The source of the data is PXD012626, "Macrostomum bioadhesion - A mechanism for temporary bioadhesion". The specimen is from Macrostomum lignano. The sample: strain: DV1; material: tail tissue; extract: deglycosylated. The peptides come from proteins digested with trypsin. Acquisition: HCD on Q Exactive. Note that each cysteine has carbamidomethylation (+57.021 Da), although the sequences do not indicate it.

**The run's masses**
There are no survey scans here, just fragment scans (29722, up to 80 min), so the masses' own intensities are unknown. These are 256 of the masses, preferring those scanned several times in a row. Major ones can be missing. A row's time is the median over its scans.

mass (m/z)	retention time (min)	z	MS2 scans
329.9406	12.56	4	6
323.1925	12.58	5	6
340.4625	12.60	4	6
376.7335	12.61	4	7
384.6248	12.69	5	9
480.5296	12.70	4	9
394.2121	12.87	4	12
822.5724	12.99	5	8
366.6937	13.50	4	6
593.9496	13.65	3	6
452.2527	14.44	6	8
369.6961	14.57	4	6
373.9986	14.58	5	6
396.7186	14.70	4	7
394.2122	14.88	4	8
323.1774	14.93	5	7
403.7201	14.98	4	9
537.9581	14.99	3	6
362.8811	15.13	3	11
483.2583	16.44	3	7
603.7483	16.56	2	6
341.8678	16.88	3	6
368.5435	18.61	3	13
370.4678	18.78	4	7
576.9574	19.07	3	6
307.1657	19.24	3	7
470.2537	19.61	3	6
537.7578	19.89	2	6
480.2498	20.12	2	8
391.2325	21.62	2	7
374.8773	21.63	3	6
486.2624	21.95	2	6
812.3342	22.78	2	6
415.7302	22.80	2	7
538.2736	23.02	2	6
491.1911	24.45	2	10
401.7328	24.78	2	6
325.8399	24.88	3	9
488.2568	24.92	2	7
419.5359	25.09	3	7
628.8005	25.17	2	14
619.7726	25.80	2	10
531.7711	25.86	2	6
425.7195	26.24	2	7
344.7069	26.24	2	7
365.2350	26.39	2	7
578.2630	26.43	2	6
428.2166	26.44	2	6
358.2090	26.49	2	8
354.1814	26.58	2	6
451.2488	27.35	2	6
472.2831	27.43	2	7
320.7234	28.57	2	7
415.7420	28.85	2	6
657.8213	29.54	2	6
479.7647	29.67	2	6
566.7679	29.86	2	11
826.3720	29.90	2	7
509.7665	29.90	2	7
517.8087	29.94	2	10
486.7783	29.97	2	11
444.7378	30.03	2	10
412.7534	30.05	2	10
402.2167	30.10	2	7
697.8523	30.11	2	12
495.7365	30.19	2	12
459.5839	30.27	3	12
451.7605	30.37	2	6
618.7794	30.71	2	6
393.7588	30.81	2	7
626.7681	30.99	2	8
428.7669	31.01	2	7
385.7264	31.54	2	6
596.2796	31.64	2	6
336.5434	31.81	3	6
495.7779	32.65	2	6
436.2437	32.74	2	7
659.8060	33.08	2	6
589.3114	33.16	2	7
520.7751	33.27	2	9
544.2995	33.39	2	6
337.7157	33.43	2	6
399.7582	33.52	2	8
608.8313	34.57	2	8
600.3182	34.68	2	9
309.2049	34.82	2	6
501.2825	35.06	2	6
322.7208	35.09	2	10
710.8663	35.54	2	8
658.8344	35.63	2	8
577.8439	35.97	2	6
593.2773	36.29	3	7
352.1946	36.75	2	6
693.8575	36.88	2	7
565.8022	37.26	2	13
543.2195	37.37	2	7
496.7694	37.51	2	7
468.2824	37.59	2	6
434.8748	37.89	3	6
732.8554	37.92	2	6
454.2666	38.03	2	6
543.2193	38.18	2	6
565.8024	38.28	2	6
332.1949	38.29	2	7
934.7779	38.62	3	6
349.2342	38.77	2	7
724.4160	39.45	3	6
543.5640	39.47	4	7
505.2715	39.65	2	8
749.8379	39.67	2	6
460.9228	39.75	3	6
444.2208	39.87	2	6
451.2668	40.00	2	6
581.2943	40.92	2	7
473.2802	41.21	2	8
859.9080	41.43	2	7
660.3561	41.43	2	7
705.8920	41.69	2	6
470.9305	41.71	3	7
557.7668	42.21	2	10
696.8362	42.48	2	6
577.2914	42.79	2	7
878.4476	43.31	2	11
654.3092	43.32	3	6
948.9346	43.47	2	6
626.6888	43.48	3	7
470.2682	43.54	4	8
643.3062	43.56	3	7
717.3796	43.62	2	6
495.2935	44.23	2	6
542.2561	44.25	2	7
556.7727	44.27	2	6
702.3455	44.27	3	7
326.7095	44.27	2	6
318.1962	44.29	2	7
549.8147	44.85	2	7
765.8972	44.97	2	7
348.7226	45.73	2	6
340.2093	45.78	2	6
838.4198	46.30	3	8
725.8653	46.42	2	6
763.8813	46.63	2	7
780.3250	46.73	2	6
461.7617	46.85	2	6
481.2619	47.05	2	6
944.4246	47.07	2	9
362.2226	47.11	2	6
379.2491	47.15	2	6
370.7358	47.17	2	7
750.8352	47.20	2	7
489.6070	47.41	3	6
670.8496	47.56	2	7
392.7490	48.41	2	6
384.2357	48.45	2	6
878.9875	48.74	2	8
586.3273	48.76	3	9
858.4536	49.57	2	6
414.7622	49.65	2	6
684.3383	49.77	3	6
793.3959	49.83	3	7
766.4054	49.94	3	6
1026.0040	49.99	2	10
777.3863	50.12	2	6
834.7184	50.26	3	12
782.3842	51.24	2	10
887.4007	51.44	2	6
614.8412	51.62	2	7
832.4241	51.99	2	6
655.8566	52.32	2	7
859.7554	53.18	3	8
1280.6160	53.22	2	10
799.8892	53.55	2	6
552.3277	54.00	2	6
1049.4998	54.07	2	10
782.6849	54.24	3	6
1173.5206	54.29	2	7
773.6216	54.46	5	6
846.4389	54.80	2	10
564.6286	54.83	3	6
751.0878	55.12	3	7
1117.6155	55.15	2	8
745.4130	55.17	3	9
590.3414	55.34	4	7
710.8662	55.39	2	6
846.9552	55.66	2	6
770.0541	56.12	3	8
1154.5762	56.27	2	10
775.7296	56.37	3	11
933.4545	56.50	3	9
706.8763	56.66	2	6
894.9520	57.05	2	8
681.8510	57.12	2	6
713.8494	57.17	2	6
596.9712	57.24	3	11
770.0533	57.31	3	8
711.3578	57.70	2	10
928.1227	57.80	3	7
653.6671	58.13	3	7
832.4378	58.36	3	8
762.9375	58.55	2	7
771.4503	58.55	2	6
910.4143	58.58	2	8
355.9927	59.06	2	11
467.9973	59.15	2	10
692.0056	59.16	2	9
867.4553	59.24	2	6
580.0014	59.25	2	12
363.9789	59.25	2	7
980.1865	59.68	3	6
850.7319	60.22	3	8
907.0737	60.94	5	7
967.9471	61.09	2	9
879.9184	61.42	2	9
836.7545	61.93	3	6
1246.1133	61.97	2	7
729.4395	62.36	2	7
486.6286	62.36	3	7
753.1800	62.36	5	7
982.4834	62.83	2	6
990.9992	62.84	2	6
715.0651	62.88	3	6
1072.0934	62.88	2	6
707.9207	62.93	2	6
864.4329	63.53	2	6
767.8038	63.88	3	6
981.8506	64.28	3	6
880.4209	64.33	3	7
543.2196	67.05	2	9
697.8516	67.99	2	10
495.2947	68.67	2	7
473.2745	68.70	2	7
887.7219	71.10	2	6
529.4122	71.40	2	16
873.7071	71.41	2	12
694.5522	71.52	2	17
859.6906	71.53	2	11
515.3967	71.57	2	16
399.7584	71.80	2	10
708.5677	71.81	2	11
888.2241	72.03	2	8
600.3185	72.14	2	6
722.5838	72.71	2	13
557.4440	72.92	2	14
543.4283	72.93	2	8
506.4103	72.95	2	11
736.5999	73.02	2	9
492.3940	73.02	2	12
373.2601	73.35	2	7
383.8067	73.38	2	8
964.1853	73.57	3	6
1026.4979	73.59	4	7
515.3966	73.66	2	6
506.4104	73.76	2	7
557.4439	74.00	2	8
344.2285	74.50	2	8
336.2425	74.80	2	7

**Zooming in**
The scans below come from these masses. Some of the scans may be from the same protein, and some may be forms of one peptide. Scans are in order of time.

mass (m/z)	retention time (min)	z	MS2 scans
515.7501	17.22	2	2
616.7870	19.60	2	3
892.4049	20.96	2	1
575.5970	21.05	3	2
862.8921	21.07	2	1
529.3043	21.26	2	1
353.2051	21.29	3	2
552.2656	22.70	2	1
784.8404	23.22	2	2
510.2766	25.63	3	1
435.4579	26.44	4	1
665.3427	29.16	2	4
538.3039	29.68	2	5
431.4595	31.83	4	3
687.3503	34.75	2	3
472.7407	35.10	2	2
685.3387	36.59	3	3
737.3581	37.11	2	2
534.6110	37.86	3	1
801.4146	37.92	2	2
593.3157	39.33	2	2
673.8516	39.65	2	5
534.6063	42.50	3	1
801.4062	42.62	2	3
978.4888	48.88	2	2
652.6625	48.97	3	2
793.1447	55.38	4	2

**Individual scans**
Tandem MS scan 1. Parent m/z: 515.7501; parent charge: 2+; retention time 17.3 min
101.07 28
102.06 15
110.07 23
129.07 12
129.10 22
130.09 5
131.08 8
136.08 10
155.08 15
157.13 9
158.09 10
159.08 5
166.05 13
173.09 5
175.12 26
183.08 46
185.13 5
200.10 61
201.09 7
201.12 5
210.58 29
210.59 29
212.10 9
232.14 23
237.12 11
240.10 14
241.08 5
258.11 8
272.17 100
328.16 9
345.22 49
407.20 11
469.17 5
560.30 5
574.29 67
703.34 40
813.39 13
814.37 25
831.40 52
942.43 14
Rank 1: AQQEGGDLGR (almost certain, 99%)
From: Paramyosin (A0A1I8JI03)
Annotated peaks:
175.12	y1
232.14	y2
345.22	y3
574.29	y6
703.34	y7
831.40	y8
200.10	b2
328.16	b3
158.09	y1-NH3
813.39	y8-H2O
814.37	y8-NH3
407.20	y8-H2O++
942.43	y9-NH3
183.08	b2-NH3
240.10	internal-QE-H2O
258.11	internal-QE
101.07	immonium Q
102.06	immonium E

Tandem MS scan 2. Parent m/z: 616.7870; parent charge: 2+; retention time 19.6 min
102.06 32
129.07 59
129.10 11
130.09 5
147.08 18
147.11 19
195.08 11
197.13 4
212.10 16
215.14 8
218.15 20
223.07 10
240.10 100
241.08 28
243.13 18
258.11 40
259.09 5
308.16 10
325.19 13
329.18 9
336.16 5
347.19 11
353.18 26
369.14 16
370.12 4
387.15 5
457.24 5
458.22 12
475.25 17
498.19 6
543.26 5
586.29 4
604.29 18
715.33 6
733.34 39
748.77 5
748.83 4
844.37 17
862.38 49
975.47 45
Rank 1: EQLEEEQEAK (almost certain, 99%)
From: Paramyosin (A0A1I8JI03)
Annotated peaks:
147.11	y1
218.15	y2
347.19	y3
475.25	y4
604.29	y5
733.34	y6
862.38	y7
975.47	y8
258.11	b2
129.10	y1-H2O
130.09	y1-NH3
329.18	y3-H2O
457.24	y4-H2O
458.22	y4-NH3
586.29	y5-H2O
715.33	y6-H2O
844.37	y7-H2O
543.26	y9-H2O++
240.10	b2-H2O
241.08	b2-NH3
353.18	b3-H2O
102.06	a1
215.14	internal-LE-CO
243.13	internal-LE
259.09	internal-EE
369.14	internal-EEQ-H2O
387.15	internal-EEQ

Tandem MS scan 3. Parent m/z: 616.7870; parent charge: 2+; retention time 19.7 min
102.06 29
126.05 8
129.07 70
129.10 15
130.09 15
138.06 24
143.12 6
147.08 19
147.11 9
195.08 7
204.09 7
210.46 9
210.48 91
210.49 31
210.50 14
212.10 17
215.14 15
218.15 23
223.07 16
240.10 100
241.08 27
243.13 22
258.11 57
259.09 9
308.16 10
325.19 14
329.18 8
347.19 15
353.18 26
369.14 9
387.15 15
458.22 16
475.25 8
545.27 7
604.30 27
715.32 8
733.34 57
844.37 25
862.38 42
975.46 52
The same precursor as scan 2 and at about the same time. Shared peaks include scan 2's y1, y2, y3, y4, y5, y6, y7 and y8.
Rank 1: EQLEEEQEAK (almost certain, 99%)
From: Paramyosin (A0A1I8JI03)
Annotated peaks:
147.11	y1
218.15	y2
347.19	y3
475.25	y4
604.30	y5
733.34	y6
862.38	y7
975.46	y8
258.11	b2
129.10	y1-H2O
130.09	y1-NH3
329.18	y3-H2O
458.22	y4-NH3
715.32	y6-H2O
844.37	y7-H2O
240.10	b2-H2O
241.08	b2-NH3
353.18	b3-H2O
102.06	a1
215.14	internal-LE-CO
243.13	internal-LE
259.09	internal-EE
369.14	internal-EEQ-H2O
387.15	internal-EEQ

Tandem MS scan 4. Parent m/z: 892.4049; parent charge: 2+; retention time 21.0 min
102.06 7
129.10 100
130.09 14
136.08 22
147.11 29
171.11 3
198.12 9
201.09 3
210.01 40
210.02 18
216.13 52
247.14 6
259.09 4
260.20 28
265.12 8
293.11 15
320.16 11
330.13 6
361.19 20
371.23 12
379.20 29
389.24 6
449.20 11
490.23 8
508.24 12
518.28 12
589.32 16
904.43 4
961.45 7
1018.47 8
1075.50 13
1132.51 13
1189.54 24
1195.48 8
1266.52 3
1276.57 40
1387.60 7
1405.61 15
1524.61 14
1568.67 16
Rank 1: SKYESGGGGGGEEAEEIK (almost certain, 99%)
From: Paramyosin (A0A1I8JI03)
Annotated peaks:
147.11	y1
260.20	y2
389.24	y3
518.28	y4
589.32	y5
904.43	y8
961.45	y9
1018.47	y10
1075.50	y11
1132.51	y12
1189.54	y13
1276.57	y14
1405.61	y15
1568.67	y16
216.13	b2
379.20	b3
508.24	b4
1195.48	b13
1266.52	b14
1524.61	b16
129.10	y1-H2O
130.09	y1-NH3
371.23	y3-H2O
1387.60	y15-H2O
198.12	b2-H2O
361.19	b3-H2O
490.23	b4-H2O
201.09	internal-EA
259.09	internal-EE
265.12	internal-YE-CO
293.11	internal-YE
330.13	internal-EEA
102.06	immonium E
136.08	immonium Y

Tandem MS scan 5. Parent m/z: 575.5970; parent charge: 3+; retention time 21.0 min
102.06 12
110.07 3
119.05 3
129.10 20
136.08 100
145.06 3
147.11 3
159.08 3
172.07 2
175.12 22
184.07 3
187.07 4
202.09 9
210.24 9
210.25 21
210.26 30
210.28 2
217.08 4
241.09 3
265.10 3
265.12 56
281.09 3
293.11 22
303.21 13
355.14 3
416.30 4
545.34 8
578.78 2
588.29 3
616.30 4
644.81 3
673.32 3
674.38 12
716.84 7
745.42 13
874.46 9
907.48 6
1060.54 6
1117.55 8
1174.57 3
Rank 1: YESGGGGGGEEAEEIKR (almost certain, 99%)
From: Paramyosin (A0A1I8JI03)
Annotated peaks:
175.12	y1
303.21	y2
416.30	y3
545.34	y4
674.38	y5
745.42	y6
874.46	y7
1060.54	y9
1117.55	y10
1174.57	y11
616.30	y12++
644.81	y13++
673.32	y14++
716.84	y15++
293.11	b2
578.78	y11-H2O++
265.12	a2
145.06	internal-SG
159.08	internal-GE-CO
172.07	internal-GGG
187.07	internal-GE
217.08	internal-ES
102.06	immonium E
136.08	immonium Y

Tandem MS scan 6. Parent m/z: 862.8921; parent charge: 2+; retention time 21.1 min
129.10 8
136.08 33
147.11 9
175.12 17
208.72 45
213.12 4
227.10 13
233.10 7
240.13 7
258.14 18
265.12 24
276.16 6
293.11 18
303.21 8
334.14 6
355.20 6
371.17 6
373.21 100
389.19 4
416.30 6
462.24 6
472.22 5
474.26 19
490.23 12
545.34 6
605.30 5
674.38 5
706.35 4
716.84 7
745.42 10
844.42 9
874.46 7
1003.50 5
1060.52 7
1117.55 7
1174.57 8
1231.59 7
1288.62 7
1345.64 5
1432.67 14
Same neutral mass as scan 5, in a different charge state and at about the same time. Recurring here: that scan's y4, y5, y6, y7, y9, y10, y11 and y15++.
Rank 1: YESGGGGGGEEAEEIKR (almost certain, 99%)
From: Paramyosin (A0A1I8JI03)
Annotated peaks:
175.12	y1
303.21	y2
416.30	y3
545.34	y4
674.38	y5
745.42	y6
874.46	y7
1003.50	y8
1060.52	y9
1117.55	y10
1174.57	y11
1231.59	y12
1288.62	y13
1345.64	y14
1432.67	y15
716.84	y15++
293.11	b2
265.12	a2
136.08	immonium Y

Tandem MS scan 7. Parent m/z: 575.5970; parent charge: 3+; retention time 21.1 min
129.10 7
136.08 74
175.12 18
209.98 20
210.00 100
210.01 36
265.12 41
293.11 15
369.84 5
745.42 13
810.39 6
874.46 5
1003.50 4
The same precursor as scan 5 and at about the same time. Shared peaks include scan 5's b2, y1, y6 and y7.
Rank 1: YESGGGGGGEEAEEIKR (highly likely, 90%)
From: Paramyosin (A0A1I8JI03)
Annotated peaks:
175.12	y1
745.42	y6
874.46	y7
1003.50	y8
293.11	b2
265.12	a2
136.08	immonium Y

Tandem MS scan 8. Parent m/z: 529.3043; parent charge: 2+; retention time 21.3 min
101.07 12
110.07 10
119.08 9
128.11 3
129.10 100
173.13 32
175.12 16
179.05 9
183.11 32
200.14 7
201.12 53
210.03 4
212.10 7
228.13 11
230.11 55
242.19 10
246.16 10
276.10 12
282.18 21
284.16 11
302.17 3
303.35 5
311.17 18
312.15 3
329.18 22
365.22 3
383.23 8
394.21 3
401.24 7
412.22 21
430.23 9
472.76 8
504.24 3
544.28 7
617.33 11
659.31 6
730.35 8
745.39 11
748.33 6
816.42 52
Rank 1: LKAQLEEAR (almost certain, 99%)
From: Paramyosin (A0A1I8JI03)
Annotated peaks:
175.12	y1
246.16	y2
504.24	y4
617.33	y5
745.39	y6
816.42	y7
472.76	y8++
242.19	b2
101.07	immonium Q

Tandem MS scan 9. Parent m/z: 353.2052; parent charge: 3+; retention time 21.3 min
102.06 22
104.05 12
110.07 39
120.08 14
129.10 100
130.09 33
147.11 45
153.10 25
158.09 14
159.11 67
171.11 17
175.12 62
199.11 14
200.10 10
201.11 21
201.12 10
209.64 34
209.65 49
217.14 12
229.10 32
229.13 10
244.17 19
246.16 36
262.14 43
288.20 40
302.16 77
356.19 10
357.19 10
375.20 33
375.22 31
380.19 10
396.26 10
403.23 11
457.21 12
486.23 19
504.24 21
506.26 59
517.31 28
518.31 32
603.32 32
Same neutral mass as scan 8, at another charge and at about the same time. Shared peaks include scan 8's y1, y2 and y4.
Rank 1: LKAQLEEAR (almost certain, 98%)
From: Paramyosin (A0A1I8JI03)
Annotated peaks:
175.12	y1
246.16	y2
375.20	y3
504.24	y4
158.09	y1-NH3
229.13	y2-NH3
357.19	y3-H2O
486.23	y4-H2O
102.06	immonium E

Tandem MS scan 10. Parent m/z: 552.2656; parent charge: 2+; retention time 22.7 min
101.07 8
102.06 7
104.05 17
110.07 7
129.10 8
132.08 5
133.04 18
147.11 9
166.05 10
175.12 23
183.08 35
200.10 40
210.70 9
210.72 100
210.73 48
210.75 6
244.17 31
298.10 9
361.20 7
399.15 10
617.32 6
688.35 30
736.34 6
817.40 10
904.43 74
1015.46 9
Rank 1: AQSEAQQWR (almost certain, 99%)
From: Paramyosin (A0A1I8JI03)
Annotated peaks:
175.12	y1
361.20	y2
617.32	y4
688.35	y5
817.40	y6
904.43	y7
200.10	b2
1015.46	y8-NH3
183.08	b2-NH3
101.07	immonium Q
102.06	immonium E

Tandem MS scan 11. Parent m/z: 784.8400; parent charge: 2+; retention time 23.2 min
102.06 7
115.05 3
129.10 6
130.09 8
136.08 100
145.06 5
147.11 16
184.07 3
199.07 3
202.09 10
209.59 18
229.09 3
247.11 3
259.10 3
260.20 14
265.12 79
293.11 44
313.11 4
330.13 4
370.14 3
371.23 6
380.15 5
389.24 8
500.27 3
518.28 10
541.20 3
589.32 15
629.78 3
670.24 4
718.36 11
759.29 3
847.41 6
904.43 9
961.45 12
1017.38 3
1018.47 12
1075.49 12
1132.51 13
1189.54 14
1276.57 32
Against scan 5, the neutral mass is about 156.10 Da lighter. Recurring here: that scan's b2. Shifted by that mass: scan 5's y2 to 147.11 (y1 here), y3 to 260.20 (y2 here), y4 to 389.24 (y3 here), y5 to 518.28 (y4 here), y6 to 589.32 (y5 here).
Rank 1: YESGGGGGGEEAEEIK (almost certain, 99%)
From: Paramyosin (A0A1I8JI03)
Annotated peaks:
147.11	y1
260.20	y2
389.24	y3
518.28	y4
589.32	y5
718.36	y6
847.41	y7
904.43	y8
961.45	y9
1018.47	y10
1075.49	y11
1132.51	y12
1189.54	y13
1276.57	y14
293.11	b2
380.15	b3
129.10	y1-H2O
130.09	y1-NH3
371.23	y3-H2O
500.27	y4-H2O
629.78	y14-H2O++
265.12	a2
115.05	internal-GG
145.06	internal-SG
229.09	internal-GGGG
259.10	internal-SGGG
330.13	internal-EEA
102.06	immonium E
136.08	immonium Y

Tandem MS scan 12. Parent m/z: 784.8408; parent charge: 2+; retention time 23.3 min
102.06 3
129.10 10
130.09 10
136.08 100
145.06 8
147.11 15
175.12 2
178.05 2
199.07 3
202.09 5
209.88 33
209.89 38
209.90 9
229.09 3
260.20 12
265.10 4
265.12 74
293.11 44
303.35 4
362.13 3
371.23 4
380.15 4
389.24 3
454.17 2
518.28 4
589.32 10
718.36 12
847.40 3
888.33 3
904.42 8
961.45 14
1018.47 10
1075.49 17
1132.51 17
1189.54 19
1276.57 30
Same precursor as scan 11 and at about the same time. The peaks in common include that scan's y7, y8, y9, y10, y11, y12, y13 and y14.
Rank 1: YESGGGGGGEEAEEIK (almost certain, 99%)
From: Paramyosin (A0A1I8JI03)
Annotated peaks:
147.11	y1
260.20	y2
389.24	y3
518.28	y4
589.32	y5
718.36	y6
847.40	y7
904.42	y8
961.45	y9
1018.47	y10
1075.49	y11
1132.51	y12
1189.54	y13
1276.57	y14
293.11	b2
380.15	b3
129.10	y1-H2O
130.09	y1-NH3
371.23	y3-H2O
362.13	b3-H2O
265.12	a2
145.06	internal-SG
229.09	internal-GGGG
102.06	immonium E
136.08	immonium Y

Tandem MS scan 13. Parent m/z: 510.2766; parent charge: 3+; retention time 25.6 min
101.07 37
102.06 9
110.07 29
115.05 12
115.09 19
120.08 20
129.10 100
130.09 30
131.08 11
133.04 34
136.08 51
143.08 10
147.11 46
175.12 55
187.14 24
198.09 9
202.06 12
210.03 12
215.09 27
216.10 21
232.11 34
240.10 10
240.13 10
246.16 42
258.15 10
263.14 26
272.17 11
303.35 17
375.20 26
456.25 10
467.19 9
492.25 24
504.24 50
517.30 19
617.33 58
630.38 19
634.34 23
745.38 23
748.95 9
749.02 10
Rank 1: AKQQLSQQLEEAR (almost certain, 99%)
From: Paramyosin (A0A1I8JI03)
Annotated peaks:
175.12	y1
246.16	y2
375.20	y3
504.24	y4
617.33	y5
745.38	y6
456.25	b4
101.07	immonium Q
102.06	immonium E

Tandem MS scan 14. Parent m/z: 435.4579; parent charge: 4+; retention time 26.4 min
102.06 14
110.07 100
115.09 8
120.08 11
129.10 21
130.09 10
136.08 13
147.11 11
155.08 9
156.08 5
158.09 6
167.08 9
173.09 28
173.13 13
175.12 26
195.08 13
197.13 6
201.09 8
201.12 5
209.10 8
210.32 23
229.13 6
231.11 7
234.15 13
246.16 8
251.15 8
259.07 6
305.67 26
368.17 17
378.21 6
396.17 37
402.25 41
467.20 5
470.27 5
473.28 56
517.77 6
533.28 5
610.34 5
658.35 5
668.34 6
Rank 1: AEM[+15.9949]EDLHAQLDHVSK (highly likely, 90%)
From: Paramyosin (A0A1I8JI03)
Annotated peaks:
147.11	y1
234.15	y2
470.27	y4
517.77	y9++
201.09	b2
129.10	y1-H2O
130.09	y1-NH3
173.09	a2
102.06	immonium E
110.07	immonium H

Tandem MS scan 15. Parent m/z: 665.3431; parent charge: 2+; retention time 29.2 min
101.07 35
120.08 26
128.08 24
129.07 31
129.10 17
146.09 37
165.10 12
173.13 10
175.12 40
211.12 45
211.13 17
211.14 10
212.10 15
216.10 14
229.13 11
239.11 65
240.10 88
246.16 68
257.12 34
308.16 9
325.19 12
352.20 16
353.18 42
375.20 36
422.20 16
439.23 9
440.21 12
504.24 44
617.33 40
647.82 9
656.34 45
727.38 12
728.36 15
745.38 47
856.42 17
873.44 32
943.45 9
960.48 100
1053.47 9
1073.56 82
Relative to scan 13, the neutral mass is about 199.14 Da lighter. The peaks in common include that scan's y1, y2, y3, y4, y5 and y6. Moved by the same mass: that scan's b4 to 257.12 (b2 here).
Rank 1: QQLSQQLEEAR (almost certain, 99%)
From: Paramyosin (A0A1I8JI03)
Annotated peaks:
175.12	y1
246.16	y2
375.20	y3
504.24	y4
617.33	y5
745.38	y6
873.44	y7
960.48	y8
1073.56	y9
257.12	b2
727.38	y6-H2O
728.36	y6-NH3
856.42	y7-NH3
943.45	y8-NH3
239.11	b2-H2O
240.10	b2-NH3
352.20	b3-H2O
353.18	b3-NH3
439.23	b4-H2O
440.21	b4-NH3
101.07	a1
229.13	a2
656.34	prec-H2O++
216.10	internal-SQ

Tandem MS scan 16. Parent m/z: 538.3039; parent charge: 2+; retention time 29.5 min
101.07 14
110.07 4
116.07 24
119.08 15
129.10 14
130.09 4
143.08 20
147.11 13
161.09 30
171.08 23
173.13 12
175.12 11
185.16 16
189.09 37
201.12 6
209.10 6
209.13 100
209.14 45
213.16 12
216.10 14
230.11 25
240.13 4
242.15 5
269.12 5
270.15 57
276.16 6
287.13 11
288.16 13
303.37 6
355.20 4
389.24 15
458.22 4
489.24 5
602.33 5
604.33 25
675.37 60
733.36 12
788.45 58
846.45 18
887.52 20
Rank 1: STVLASQLEK (almost certain, 99%)
From: Paramyosin (A0A1I8JI03)
Annotated peaks:
147.11	y1
276.16	y2
389.24	y3
604.33	y5
675.37	y6
788.45	y7
887.52	y8
189.09	b2
288.16	b3
129.10	y1-H2O
130.09	y1-NH3
171.08	b2-H2O
270.15	b3-H2O
161.09	a2
173.13	internal-TV-CO
185.16	internal-VL-CO
201.12	internal-TV
213.16	internal-VL
216.10	internal-SQ
242.15	internal-QL
269.12	internal-ASQ-H2O
287.13	internal-ASQ
458.22	internal-SQLE
101.07	immonium Q

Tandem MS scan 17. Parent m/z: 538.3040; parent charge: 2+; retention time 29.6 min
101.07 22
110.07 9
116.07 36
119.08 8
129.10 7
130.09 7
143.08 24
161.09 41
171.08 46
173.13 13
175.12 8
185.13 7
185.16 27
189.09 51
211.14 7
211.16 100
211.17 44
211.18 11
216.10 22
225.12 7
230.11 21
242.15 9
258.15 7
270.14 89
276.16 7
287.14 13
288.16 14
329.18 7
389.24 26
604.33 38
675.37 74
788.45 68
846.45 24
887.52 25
Same precursor as scan 16 and at about the same time. The peaks in common include scan 16's b2, b3, y2, y3, y5, y6, y7 and y8.
Rank 1: STVLASQLEK (almost certain, 99%)
From: Paramyosin (A0A1I8JI03)
Annotated peaks:
276.16	y2
389.24	y3
604.33	y5
675.37	y6
788.45	y7
887.52	y8
189.09	b2
288.16	b3
129.10	y1-H2O
130.09	y1-NH3
258.15	y2-H2O
329.18	y6-H2O++
171.08	b2-H2O
270.14	b3-H2O
161.09	a2
185.13	internal-LA
216.10	internal-SQ
242.15	internal-QL
287.14	internal-ASQ
101.07	immonium Q

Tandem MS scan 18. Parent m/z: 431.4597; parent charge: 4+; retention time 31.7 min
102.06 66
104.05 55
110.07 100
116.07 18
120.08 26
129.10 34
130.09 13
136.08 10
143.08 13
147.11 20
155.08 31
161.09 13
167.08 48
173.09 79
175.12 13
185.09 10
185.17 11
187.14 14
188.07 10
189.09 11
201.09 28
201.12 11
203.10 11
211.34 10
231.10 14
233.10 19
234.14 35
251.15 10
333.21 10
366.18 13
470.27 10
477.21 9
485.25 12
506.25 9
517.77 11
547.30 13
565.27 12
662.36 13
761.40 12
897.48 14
Relative to scan 14, this peptide measures about 15.99 Da lighter. Recurring here: that scan's b2, y1, y2, y4 and y9++.
Rank 1: AEMEDLHAQLDHVSK (almost certain, 99%)
From: Paramyosin (A0A1I8JI03)
Annotated peaks:
147.11	y1
234.14	y2
333.21	y3
470.27	y4
897.48	y8
517.77	y9++
201.09	b2
129.10	y1-H2O
130.09	y1-NH3
173.09	a2
251.15	internal-LH
366.18	internal-DLH
102.06	immonium E
104.05	immonium M
110.07	immonium H

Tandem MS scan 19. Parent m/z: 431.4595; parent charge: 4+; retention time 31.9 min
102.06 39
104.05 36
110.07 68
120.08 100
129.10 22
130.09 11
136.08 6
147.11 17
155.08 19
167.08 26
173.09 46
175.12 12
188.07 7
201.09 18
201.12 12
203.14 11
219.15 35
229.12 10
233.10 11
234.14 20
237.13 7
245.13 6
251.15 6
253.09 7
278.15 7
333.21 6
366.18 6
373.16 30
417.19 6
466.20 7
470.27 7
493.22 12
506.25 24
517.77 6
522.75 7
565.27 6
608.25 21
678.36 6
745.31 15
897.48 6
Same precursor as scan 18 and at about the same time. Recurring here: scan 18's b2, y1, y2, y3, y4, y8 and y9++.
Rank 1: AEMEDLHAQLDHVSK (almost certain, 99%)
From: Paramyosin (A0A1I8JI03)
Annotated peaks:
147.11	y1
234.14	y2
333.21	y3
470.27	y4
897.48	y8
517.77	y9++
201.09	b2
129.10	y1-H2O
130.09	y1-NH3
173.09	a2
366.18	internal-DLH
102.06	immonium E
104.05	immonium M
110.07	immonium H

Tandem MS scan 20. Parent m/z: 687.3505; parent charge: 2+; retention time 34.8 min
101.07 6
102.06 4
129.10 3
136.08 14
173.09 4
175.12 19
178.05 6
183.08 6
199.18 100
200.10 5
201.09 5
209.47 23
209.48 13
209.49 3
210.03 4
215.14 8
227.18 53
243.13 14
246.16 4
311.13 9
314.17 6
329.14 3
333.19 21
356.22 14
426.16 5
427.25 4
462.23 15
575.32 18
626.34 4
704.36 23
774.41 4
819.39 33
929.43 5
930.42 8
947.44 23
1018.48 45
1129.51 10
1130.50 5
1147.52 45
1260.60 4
Rank 1: LLEAQDELESAR (almost certain, 99%)
From: Paramyosin (A0A1I8JI03)
Annotated peaks:
175.12	y1
246.16	y2
333.19	y3
462.23	y4
575.32	y5
704.36	y6
819.39	y7
947.44	y8
1018.48	y9
1147.52	y10
1260.60	y11
227.18	b2
356.22	b3
427.25	b4
929.43	y8-H2O
930.42	y8-NH3
1129.51	y10-H2O
1130.50	y10-NH3
199.18	a2
173.09	internal-EA-CO
183.08	internal-EA-H2O
200.10	internal-AQ
201.09	internal-EA
215.14	internal-LE-CO
243.13	internal-LE
311.13	internal-EAQ-H2O
314.17	internal-LEA
329.14	internal-EAQ
101.07	immonium Q
102.06	immonium E

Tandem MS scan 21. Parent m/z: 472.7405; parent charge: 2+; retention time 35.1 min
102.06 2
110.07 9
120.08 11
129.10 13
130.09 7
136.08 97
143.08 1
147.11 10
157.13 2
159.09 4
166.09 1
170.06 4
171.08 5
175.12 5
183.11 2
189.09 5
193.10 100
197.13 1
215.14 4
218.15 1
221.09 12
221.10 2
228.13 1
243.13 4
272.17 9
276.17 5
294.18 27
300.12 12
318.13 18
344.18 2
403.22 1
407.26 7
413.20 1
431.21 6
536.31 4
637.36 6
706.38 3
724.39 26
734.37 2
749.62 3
Rank 1: GYSTEIFK (almost certain, 99%)
From: Paramyosin (A0A1I8JI03)
Annotated peaks:
147.11	y1
294.18	y2
407.26	y3
536.31	y4
637.36	y5
724.39	y6
221.09	b2
129.10	y1-H2O
130.09	y1-NH3
276.17	y2-H2O
706.38	y6-H2O
193.10	a2
171.08	internal-ST-H2O
189.09	internal-ST
215.14	internal-EI-CO
243.13	internal-EI
300.12	internal-STE-H2O
318.13	internal-STE
344.18	internal-TEI
431.21	internal-STEI
102.06	immonium E
120.08	immonium F
136.08	immonium Y

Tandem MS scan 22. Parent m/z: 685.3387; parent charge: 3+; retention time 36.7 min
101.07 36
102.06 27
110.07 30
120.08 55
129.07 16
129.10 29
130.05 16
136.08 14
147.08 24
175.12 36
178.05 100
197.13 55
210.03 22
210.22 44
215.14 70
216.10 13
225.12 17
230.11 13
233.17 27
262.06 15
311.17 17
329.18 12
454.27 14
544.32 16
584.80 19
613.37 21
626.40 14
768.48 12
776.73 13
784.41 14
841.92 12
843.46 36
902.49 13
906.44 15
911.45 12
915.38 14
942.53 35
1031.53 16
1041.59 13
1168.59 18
Rank 1: EIEDSALQHEQMVQQLR (almost certain, 99%)
From: Paramyosin (A0A1I8JI03)
Annotated peaks:
175.12	y1
544.32	y4
902.49	y7
1031.53	y8
1168.59	y9
584.80	y9++
784.41	y13++
841.92	y14++
906.44	y15++
225.12	b2-H2O
102.06	a1
215.14	a2
101.07	immonium Q
110.07	immonium H

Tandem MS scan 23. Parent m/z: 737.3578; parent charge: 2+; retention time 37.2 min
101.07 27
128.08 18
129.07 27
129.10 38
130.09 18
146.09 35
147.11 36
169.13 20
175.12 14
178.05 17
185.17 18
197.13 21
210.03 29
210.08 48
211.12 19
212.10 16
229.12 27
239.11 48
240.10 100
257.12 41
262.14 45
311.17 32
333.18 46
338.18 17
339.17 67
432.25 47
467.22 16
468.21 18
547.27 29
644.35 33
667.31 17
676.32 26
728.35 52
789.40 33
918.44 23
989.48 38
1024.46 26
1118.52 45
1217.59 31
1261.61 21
Rank 1: QQVEAELEDVADK (almost certain, 99%)
From: Paramyosin (A0A1I8JI03)
Annotated peaks:
147.11	y1
262.14	y2
333.18	y3
432.25	y4
547.27	y5
676.32	y6
789.40	y7
918.44	y8
989.48	y9
1118.52	y10
1217.59	y11
257.12	b2
129.10	y1-H2O
130.09	y1-NH3
239.11	b2-H2O
240.10	b2-NH3
338.18	b3-H2O
339.17	b3-NH3
467.22	b4-H2O
468.21	b4-NH3
667.31	b6-H2O
1024.46	b9-H2O
101.07	a1
728.35	prec-H2O++
229.12	internal-VE

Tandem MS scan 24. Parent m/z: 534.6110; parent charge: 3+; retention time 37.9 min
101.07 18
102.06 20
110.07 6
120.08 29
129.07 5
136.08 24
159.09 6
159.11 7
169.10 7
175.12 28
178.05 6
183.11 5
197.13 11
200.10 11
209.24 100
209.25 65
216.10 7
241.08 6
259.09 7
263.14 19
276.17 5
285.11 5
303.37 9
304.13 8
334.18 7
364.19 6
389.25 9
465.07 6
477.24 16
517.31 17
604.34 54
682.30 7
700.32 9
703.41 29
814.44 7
Rank 1: QLEEAEAQVSQLTR (almost certain, 99%)
From: Paramyosin (A0A1I8JI03)
Annotated peaks:
175.12	y1
276.17	y2
389.25	y3
517.31	y4
604.34	y5
703.41	y6
700.32	b6
814.44	y7-NH3
682.30	b6-H2O
101.07	a1
102.06	immonium E

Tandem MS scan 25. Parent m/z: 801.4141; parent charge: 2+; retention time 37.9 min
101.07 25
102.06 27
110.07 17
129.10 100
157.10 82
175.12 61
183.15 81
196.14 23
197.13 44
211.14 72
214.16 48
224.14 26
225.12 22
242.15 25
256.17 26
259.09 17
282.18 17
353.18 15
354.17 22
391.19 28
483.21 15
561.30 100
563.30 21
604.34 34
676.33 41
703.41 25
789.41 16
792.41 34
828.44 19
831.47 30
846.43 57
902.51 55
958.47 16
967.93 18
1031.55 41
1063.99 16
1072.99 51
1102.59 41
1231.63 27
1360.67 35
Same neutral mass as scan 24, at another charge and at about the same time. Recurring here: that scan's y1, y5 and y6.
Rank 1: QLEEAEAQVSQLTR (almost certain, 99%)
From: Paramyosin (A0A1I8JI03)
Annotated peaks:
175.12	y1
604.34	y5
703.41	y6
831.47	y7
902.51	y8
1031.55	y9
1102.59	y10
1231.63	y11
1360.67	y12
242.15	b2
224.14	b2-H2O
225.12	b2-NH3
353.18	b3-H2O
354.17	b3-NH3
483.21	b4-NH3
101.07	a1
214.16	a2
792.41	prec-H2O++
102.06	immonium E
Likely interfering peptide: GVVPLAGSHDECTTQGLDGLSER/3 at m/z 800.05, with b2 157.10, b3 256.17, y3 391.19, y5 561.30, y6 676.33, y7 789.41, y8 846.43

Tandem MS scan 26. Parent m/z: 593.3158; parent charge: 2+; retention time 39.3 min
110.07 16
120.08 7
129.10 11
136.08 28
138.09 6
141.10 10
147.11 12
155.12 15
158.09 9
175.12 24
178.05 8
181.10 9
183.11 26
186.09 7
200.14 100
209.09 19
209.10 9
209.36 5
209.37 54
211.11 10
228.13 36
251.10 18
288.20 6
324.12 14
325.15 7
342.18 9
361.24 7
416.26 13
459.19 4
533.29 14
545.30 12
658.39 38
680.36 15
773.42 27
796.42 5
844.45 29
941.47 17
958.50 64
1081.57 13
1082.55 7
Rank 1: NLNADLEQLR (almost certain, 99%)
From: Paramyosin (A0A1I8JI03)
Annotated peaks:
175.12	y1
288.20	y2
416.26	y3
545.30	y4
658.39	y5
773.42	y6
844.45	y7
958.50	y8
228.13	b2
342.18	b3
158.09	y1-NH3
941.47	y8-NH3
211.11	b2-NH3
325.15	b3-NH3
200.14	a2
186.09	internal-NA

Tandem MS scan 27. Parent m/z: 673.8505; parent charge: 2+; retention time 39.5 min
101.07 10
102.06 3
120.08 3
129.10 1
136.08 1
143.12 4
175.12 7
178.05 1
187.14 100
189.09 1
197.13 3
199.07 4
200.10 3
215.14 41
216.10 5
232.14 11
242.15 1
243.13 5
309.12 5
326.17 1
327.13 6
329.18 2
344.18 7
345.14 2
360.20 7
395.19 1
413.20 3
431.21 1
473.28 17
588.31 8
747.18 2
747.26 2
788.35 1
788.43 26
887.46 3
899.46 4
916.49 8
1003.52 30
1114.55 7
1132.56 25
Rank 1: TLESQLSDLQGR (almost certain, 99%)
From: Paramyosin (A0A1I8JI03)
Annotated peaks:
175.12	y1
232.14	y2
360.20	y3
473.28	y4
588.31	y5
788.43	y7
916.49	y8
1003.52	y9
1132.56	y10
215.14	b2
344.18	b3
431.21	b4
899.46	y8-NH3
1114.55	y10-H2O
197.13	b2-H2O
326.17	b3-H2O
413.20	b4-H2O
187.14	a2
216.10	internal-SQ
242.15	internal-QL
243.13	internal-LE
327.13	internal-ESQ-H2O
329.18	internal-SQL
345.14	internal-ESQ
101.07	immonium Q
102.06	immonium E

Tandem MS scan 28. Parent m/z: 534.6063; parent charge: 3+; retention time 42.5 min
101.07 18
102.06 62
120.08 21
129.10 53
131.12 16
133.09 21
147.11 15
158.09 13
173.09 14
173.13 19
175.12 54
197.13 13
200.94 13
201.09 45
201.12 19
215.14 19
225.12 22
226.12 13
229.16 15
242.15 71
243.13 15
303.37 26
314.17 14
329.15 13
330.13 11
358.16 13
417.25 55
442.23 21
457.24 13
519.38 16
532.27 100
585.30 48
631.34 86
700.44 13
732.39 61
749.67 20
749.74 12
Rank 1: LQAELEDATVDLER (almost certain, 99%)
From: Paramyosin (A0A1I8JI03)
Annotated peaks:
175.12	y1
417.25	y3
532.27	y4
631.34	y5
732.39	y6
242.15	b2
442.23	b4
158.09	y1-NH3
225.12	b2-NH3
173.09	internal-AT
173.13	internal-TV-CO
201.09	internal-AE
201.12	internal-TV
215.14	internal-EL-CO
243.13	internal-EL
314.17	internal-AEL
329.15	internal-QAE
358.16	internal-LED
101.07	immonium Q
102.06	immonium E

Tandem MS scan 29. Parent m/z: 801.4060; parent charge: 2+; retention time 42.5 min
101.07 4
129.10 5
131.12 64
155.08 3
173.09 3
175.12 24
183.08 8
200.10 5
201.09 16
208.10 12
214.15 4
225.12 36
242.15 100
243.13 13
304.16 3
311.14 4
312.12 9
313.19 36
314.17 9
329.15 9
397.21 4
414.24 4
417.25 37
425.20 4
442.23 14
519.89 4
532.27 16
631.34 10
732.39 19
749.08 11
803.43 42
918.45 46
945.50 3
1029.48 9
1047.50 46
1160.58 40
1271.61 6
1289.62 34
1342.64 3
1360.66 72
Same neutral mass as scan 28, at another charge and at about the same time. Recurring here: that scan's b2, b4, y1, y3, y4, y5 and y6.
Rank 1: LQAELEDATVDLER (almost certain, 99%)
From: Paramyosin (A0A1I8JI03)
Annotated peaks:
175.12	y1
304.16	y2
417.25	y3
532.27	y4
631.34	y5
732.39	y6
803.43	y7
918.45	y8
1047.50	y9
1160.58	y10
1289.62	y11
1360.66	y12
242.15	b2
313.19	b3
442.23	b4
1029.48	y9-H2O
1271.61	y11-H2O
1342.64	y12-H2O
225.12	b2-NH3
425.20	b4-NH3
214.15	a2
414.24	a4
155.08	internal-AT-H2O
173.09	internal-AT
183.08	internal-AE-H2O
200.10	internal-QA
201.09	internal-AE
243.13	internal-EL
311.14	internal-QAE-H2O
314.17	internal-AEL
329.15	internal-QAE
101.07	immonium Q

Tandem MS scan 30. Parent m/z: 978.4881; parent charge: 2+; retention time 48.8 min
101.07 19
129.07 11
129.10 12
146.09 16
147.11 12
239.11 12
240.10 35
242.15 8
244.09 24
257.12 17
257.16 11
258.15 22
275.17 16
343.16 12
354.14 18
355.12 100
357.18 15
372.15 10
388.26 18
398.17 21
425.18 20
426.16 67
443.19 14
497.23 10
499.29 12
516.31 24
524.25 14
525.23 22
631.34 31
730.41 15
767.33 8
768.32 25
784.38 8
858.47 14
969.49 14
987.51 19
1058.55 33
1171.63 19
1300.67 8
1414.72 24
Rank 1: QQDAVNELAEQVDQLQK (almost certain, 99%)
From: Paramyosin (A0A1I8JI03)
Annotated peaks:
147.11	y1
275.17	y2
388.26	y3
516.31	y4
631.34	y5
730.41	y6
858.47	y7
987.51	y8
1058.55	y9
1171.63	y10
1300.67	y11
1414.72	y12
257.12	b2
372.15	b3
443.19	b4
129.10	y1-H2O
257.16	y2-H2O
258.15	y2-NH3
499.29	y4-NH3
239.11	b2-H2O
240.10	b2-NH3
354.14	b3-H2O
355.12	b3-NH3
425.18	b4-H2O
426.16	b4-NH3
524.25	b5-H2O
525.23	b5-NH3
767.33	b7-H2O
768.32	b7-NH3
101.07	a1
969.49	prec-H2O++
242.15	internal-QL
244.09	internal-QD
343.16	internal-VNE
357.18	internal-NEL

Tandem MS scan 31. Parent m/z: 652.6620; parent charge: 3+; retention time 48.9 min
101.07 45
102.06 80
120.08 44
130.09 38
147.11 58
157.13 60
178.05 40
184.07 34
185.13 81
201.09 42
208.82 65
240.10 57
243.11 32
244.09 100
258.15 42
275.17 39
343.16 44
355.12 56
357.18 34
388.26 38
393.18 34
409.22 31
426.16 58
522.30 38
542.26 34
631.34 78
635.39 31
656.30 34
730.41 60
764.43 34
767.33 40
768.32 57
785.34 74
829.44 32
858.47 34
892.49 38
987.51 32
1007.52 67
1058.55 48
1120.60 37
The same neutral mass as scan 30, at another charge and at about the same time. Recurring here: that scan's y1, y2, y3, y5, y6, y7, y8 and y9.
Rank 1: QQDAVNELAEQVDQLQK (almost certain, 99%)
From: Paramyosin (A0A1I8JI03)
Annotated peaks:
147.11	y1
275.17	y2
388.26	y3
631.34	y5
730.41	y6
858.47	y7
987.51	y8
1058.55	y9
542.26	b5
656.30	b6
785.34	b7
130.09	y1-NH3
258.15	y2-NH3
240.10	b2-NH3
355.12	b3-NH3
426.16	b4-NH3
767.33	b7-H2O
768.32	b7-NH3
101.07	a1
201.09	internal-AE
244.09	internal-QD
343.16	internal-VNE
357.18	internal-NEL
102.06	immonium E
Likely interfering peptide: LALDQEILAYR/2 at m/z 652.87, with b2 185.13, y3 409.22, y4 522.30, y5 635.39, y6 764.43, y7 892.49, y8 1007.52, y9 1120.60

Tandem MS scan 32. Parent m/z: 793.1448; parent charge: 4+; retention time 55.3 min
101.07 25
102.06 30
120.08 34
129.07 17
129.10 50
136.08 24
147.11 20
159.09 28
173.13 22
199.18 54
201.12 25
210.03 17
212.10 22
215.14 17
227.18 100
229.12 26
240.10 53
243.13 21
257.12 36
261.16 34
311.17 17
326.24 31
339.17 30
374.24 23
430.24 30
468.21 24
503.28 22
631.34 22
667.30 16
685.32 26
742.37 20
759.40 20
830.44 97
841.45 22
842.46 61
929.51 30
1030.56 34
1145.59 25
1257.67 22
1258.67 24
Rank 1: QQVEAELEDVADKLEEQGGATVAQQELNK (highly likely, 90%)
From: Paramyosin (A0A1I8JI03)
Annotated peaks:
147.11	y1
261.16	y2
374.24	y3
503.28	y4
631.34	y5
759.40	y6
830.44	y7
929.51	y8
1030.56	y9
257.12	b2
685.32	b6
129.10	y1-H2O
742.37	y6-NH3
240.10	b2-NH3
339.17	b3-NH3
468.21	b4-NH3
667.30	b6-H2O
101.07	a1
129.07	internal-GA
173.13	internal-TV-CO
201.12	internal-TV
215.14	internal-EL-CO
229.12	internal-VE
243.13	internal-EL
102.06	immonium E

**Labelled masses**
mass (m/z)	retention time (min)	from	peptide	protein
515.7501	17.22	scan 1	AQQEGGDLGR	Paramyosin (A0A1I8JI03)
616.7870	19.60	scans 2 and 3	EQLEEEQEAK	Paramyosin (A0A1I8JI03)
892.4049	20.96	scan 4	SKYESGGGGGGEEAEEIK	Paramyosin (A0A1I8JI03)
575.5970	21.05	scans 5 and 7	YESGGGGGGEEAEEIKR	Paramyosin (A0A1I8JI03)
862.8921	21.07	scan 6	YESGGGGGGEEAEEIKR	Paramyosin (A0A1I8JI03)
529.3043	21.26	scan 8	LKAQLEEAR	Paramyosin (A0A1I8JI03)
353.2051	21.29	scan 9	LKAQLEEAR	Paramyosin (A0A1I8JI03)
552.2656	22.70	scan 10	AQSEAQQWR	Paramyosin (A0A1I8JI03)
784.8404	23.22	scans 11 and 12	YESGGGGGGEEAEEIK	Paramyosin (A0A1I8JI03)
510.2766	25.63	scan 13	AKQQLSQQLEEAR	Paramyosin (A0A1I8JI03)
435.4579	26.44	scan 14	AEM[+15.9949]EDLHAQLDHVSK	Paramyosin (A0A1I8JI03)
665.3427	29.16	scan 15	QQLSQQLEEAR	Paramyosin (A0A1I8JI03)
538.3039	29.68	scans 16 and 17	STVLASQLEK	Paramyosin (A0A1I8JI03)
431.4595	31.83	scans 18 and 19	AEMEDLHAQLDHVSK	Paramyosin (A0A1I8JI03)
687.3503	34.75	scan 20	LLEAQDELESAR	Paramyosin (A0A1I8JI03)
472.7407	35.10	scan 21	GYSTEIFK	Paramyosin (A0A1I8JI03)
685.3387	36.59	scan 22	EIEDSALQHEQMVQQLR	Paramyosin (A0A1I8JI03)
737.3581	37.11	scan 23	QQVEAELEDVADK	Paramyosin (A0A1I8JI03)
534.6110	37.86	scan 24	QLEEAEAQVSQLTR	Paramyosin (A0A1I8JI03)
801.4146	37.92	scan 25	QLEEAEAQVSQLTR	Paramyosin (A0A1I8JI03)
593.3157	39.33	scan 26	NLNADLEQLR	Paramyosin (A0A1I8JI03)
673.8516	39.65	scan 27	TLESQLSDLQGR	Paramyosin (A0A1I8JI03)
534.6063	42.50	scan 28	LQAELEDATVDLER	Paramyosin (A0A1I8JI03)
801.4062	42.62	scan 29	LQAELEDATVDLER	Paramyosin (A0A1I8JI03)
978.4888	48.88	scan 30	QQDAVNELAEQVDQLQK	Paramyosin (A0A1I8JI03)
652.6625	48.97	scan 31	QQDAVNELAEQVDQLQK	Paramyosin (A0A1I8JI03)
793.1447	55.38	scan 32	QQVEAELEDVADKLEEQGGATVAQQELNK	Paramyosin (A0A1I8JI03)

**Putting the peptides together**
- Scans 1, 2, 3, 4, 5, 6, 7, 8, 9, 10, 11, 12, 13, 14, 15, 16, 17, 18, 19, 20, 21, 22, 23, 24, 25, 26, 27, 28, 29, 30, 31 and 32: 21 peptides of Paramyosin (A0A1I8JI03). These scans cover residues 1163-1191, 1203-1219, 1222-1238, 1252-1266, 1277-1288, 1306-1342, 1361-1380, 1390-1417, 1423-1434, 1447-1470 and 1502-1518 of its 1988 residues.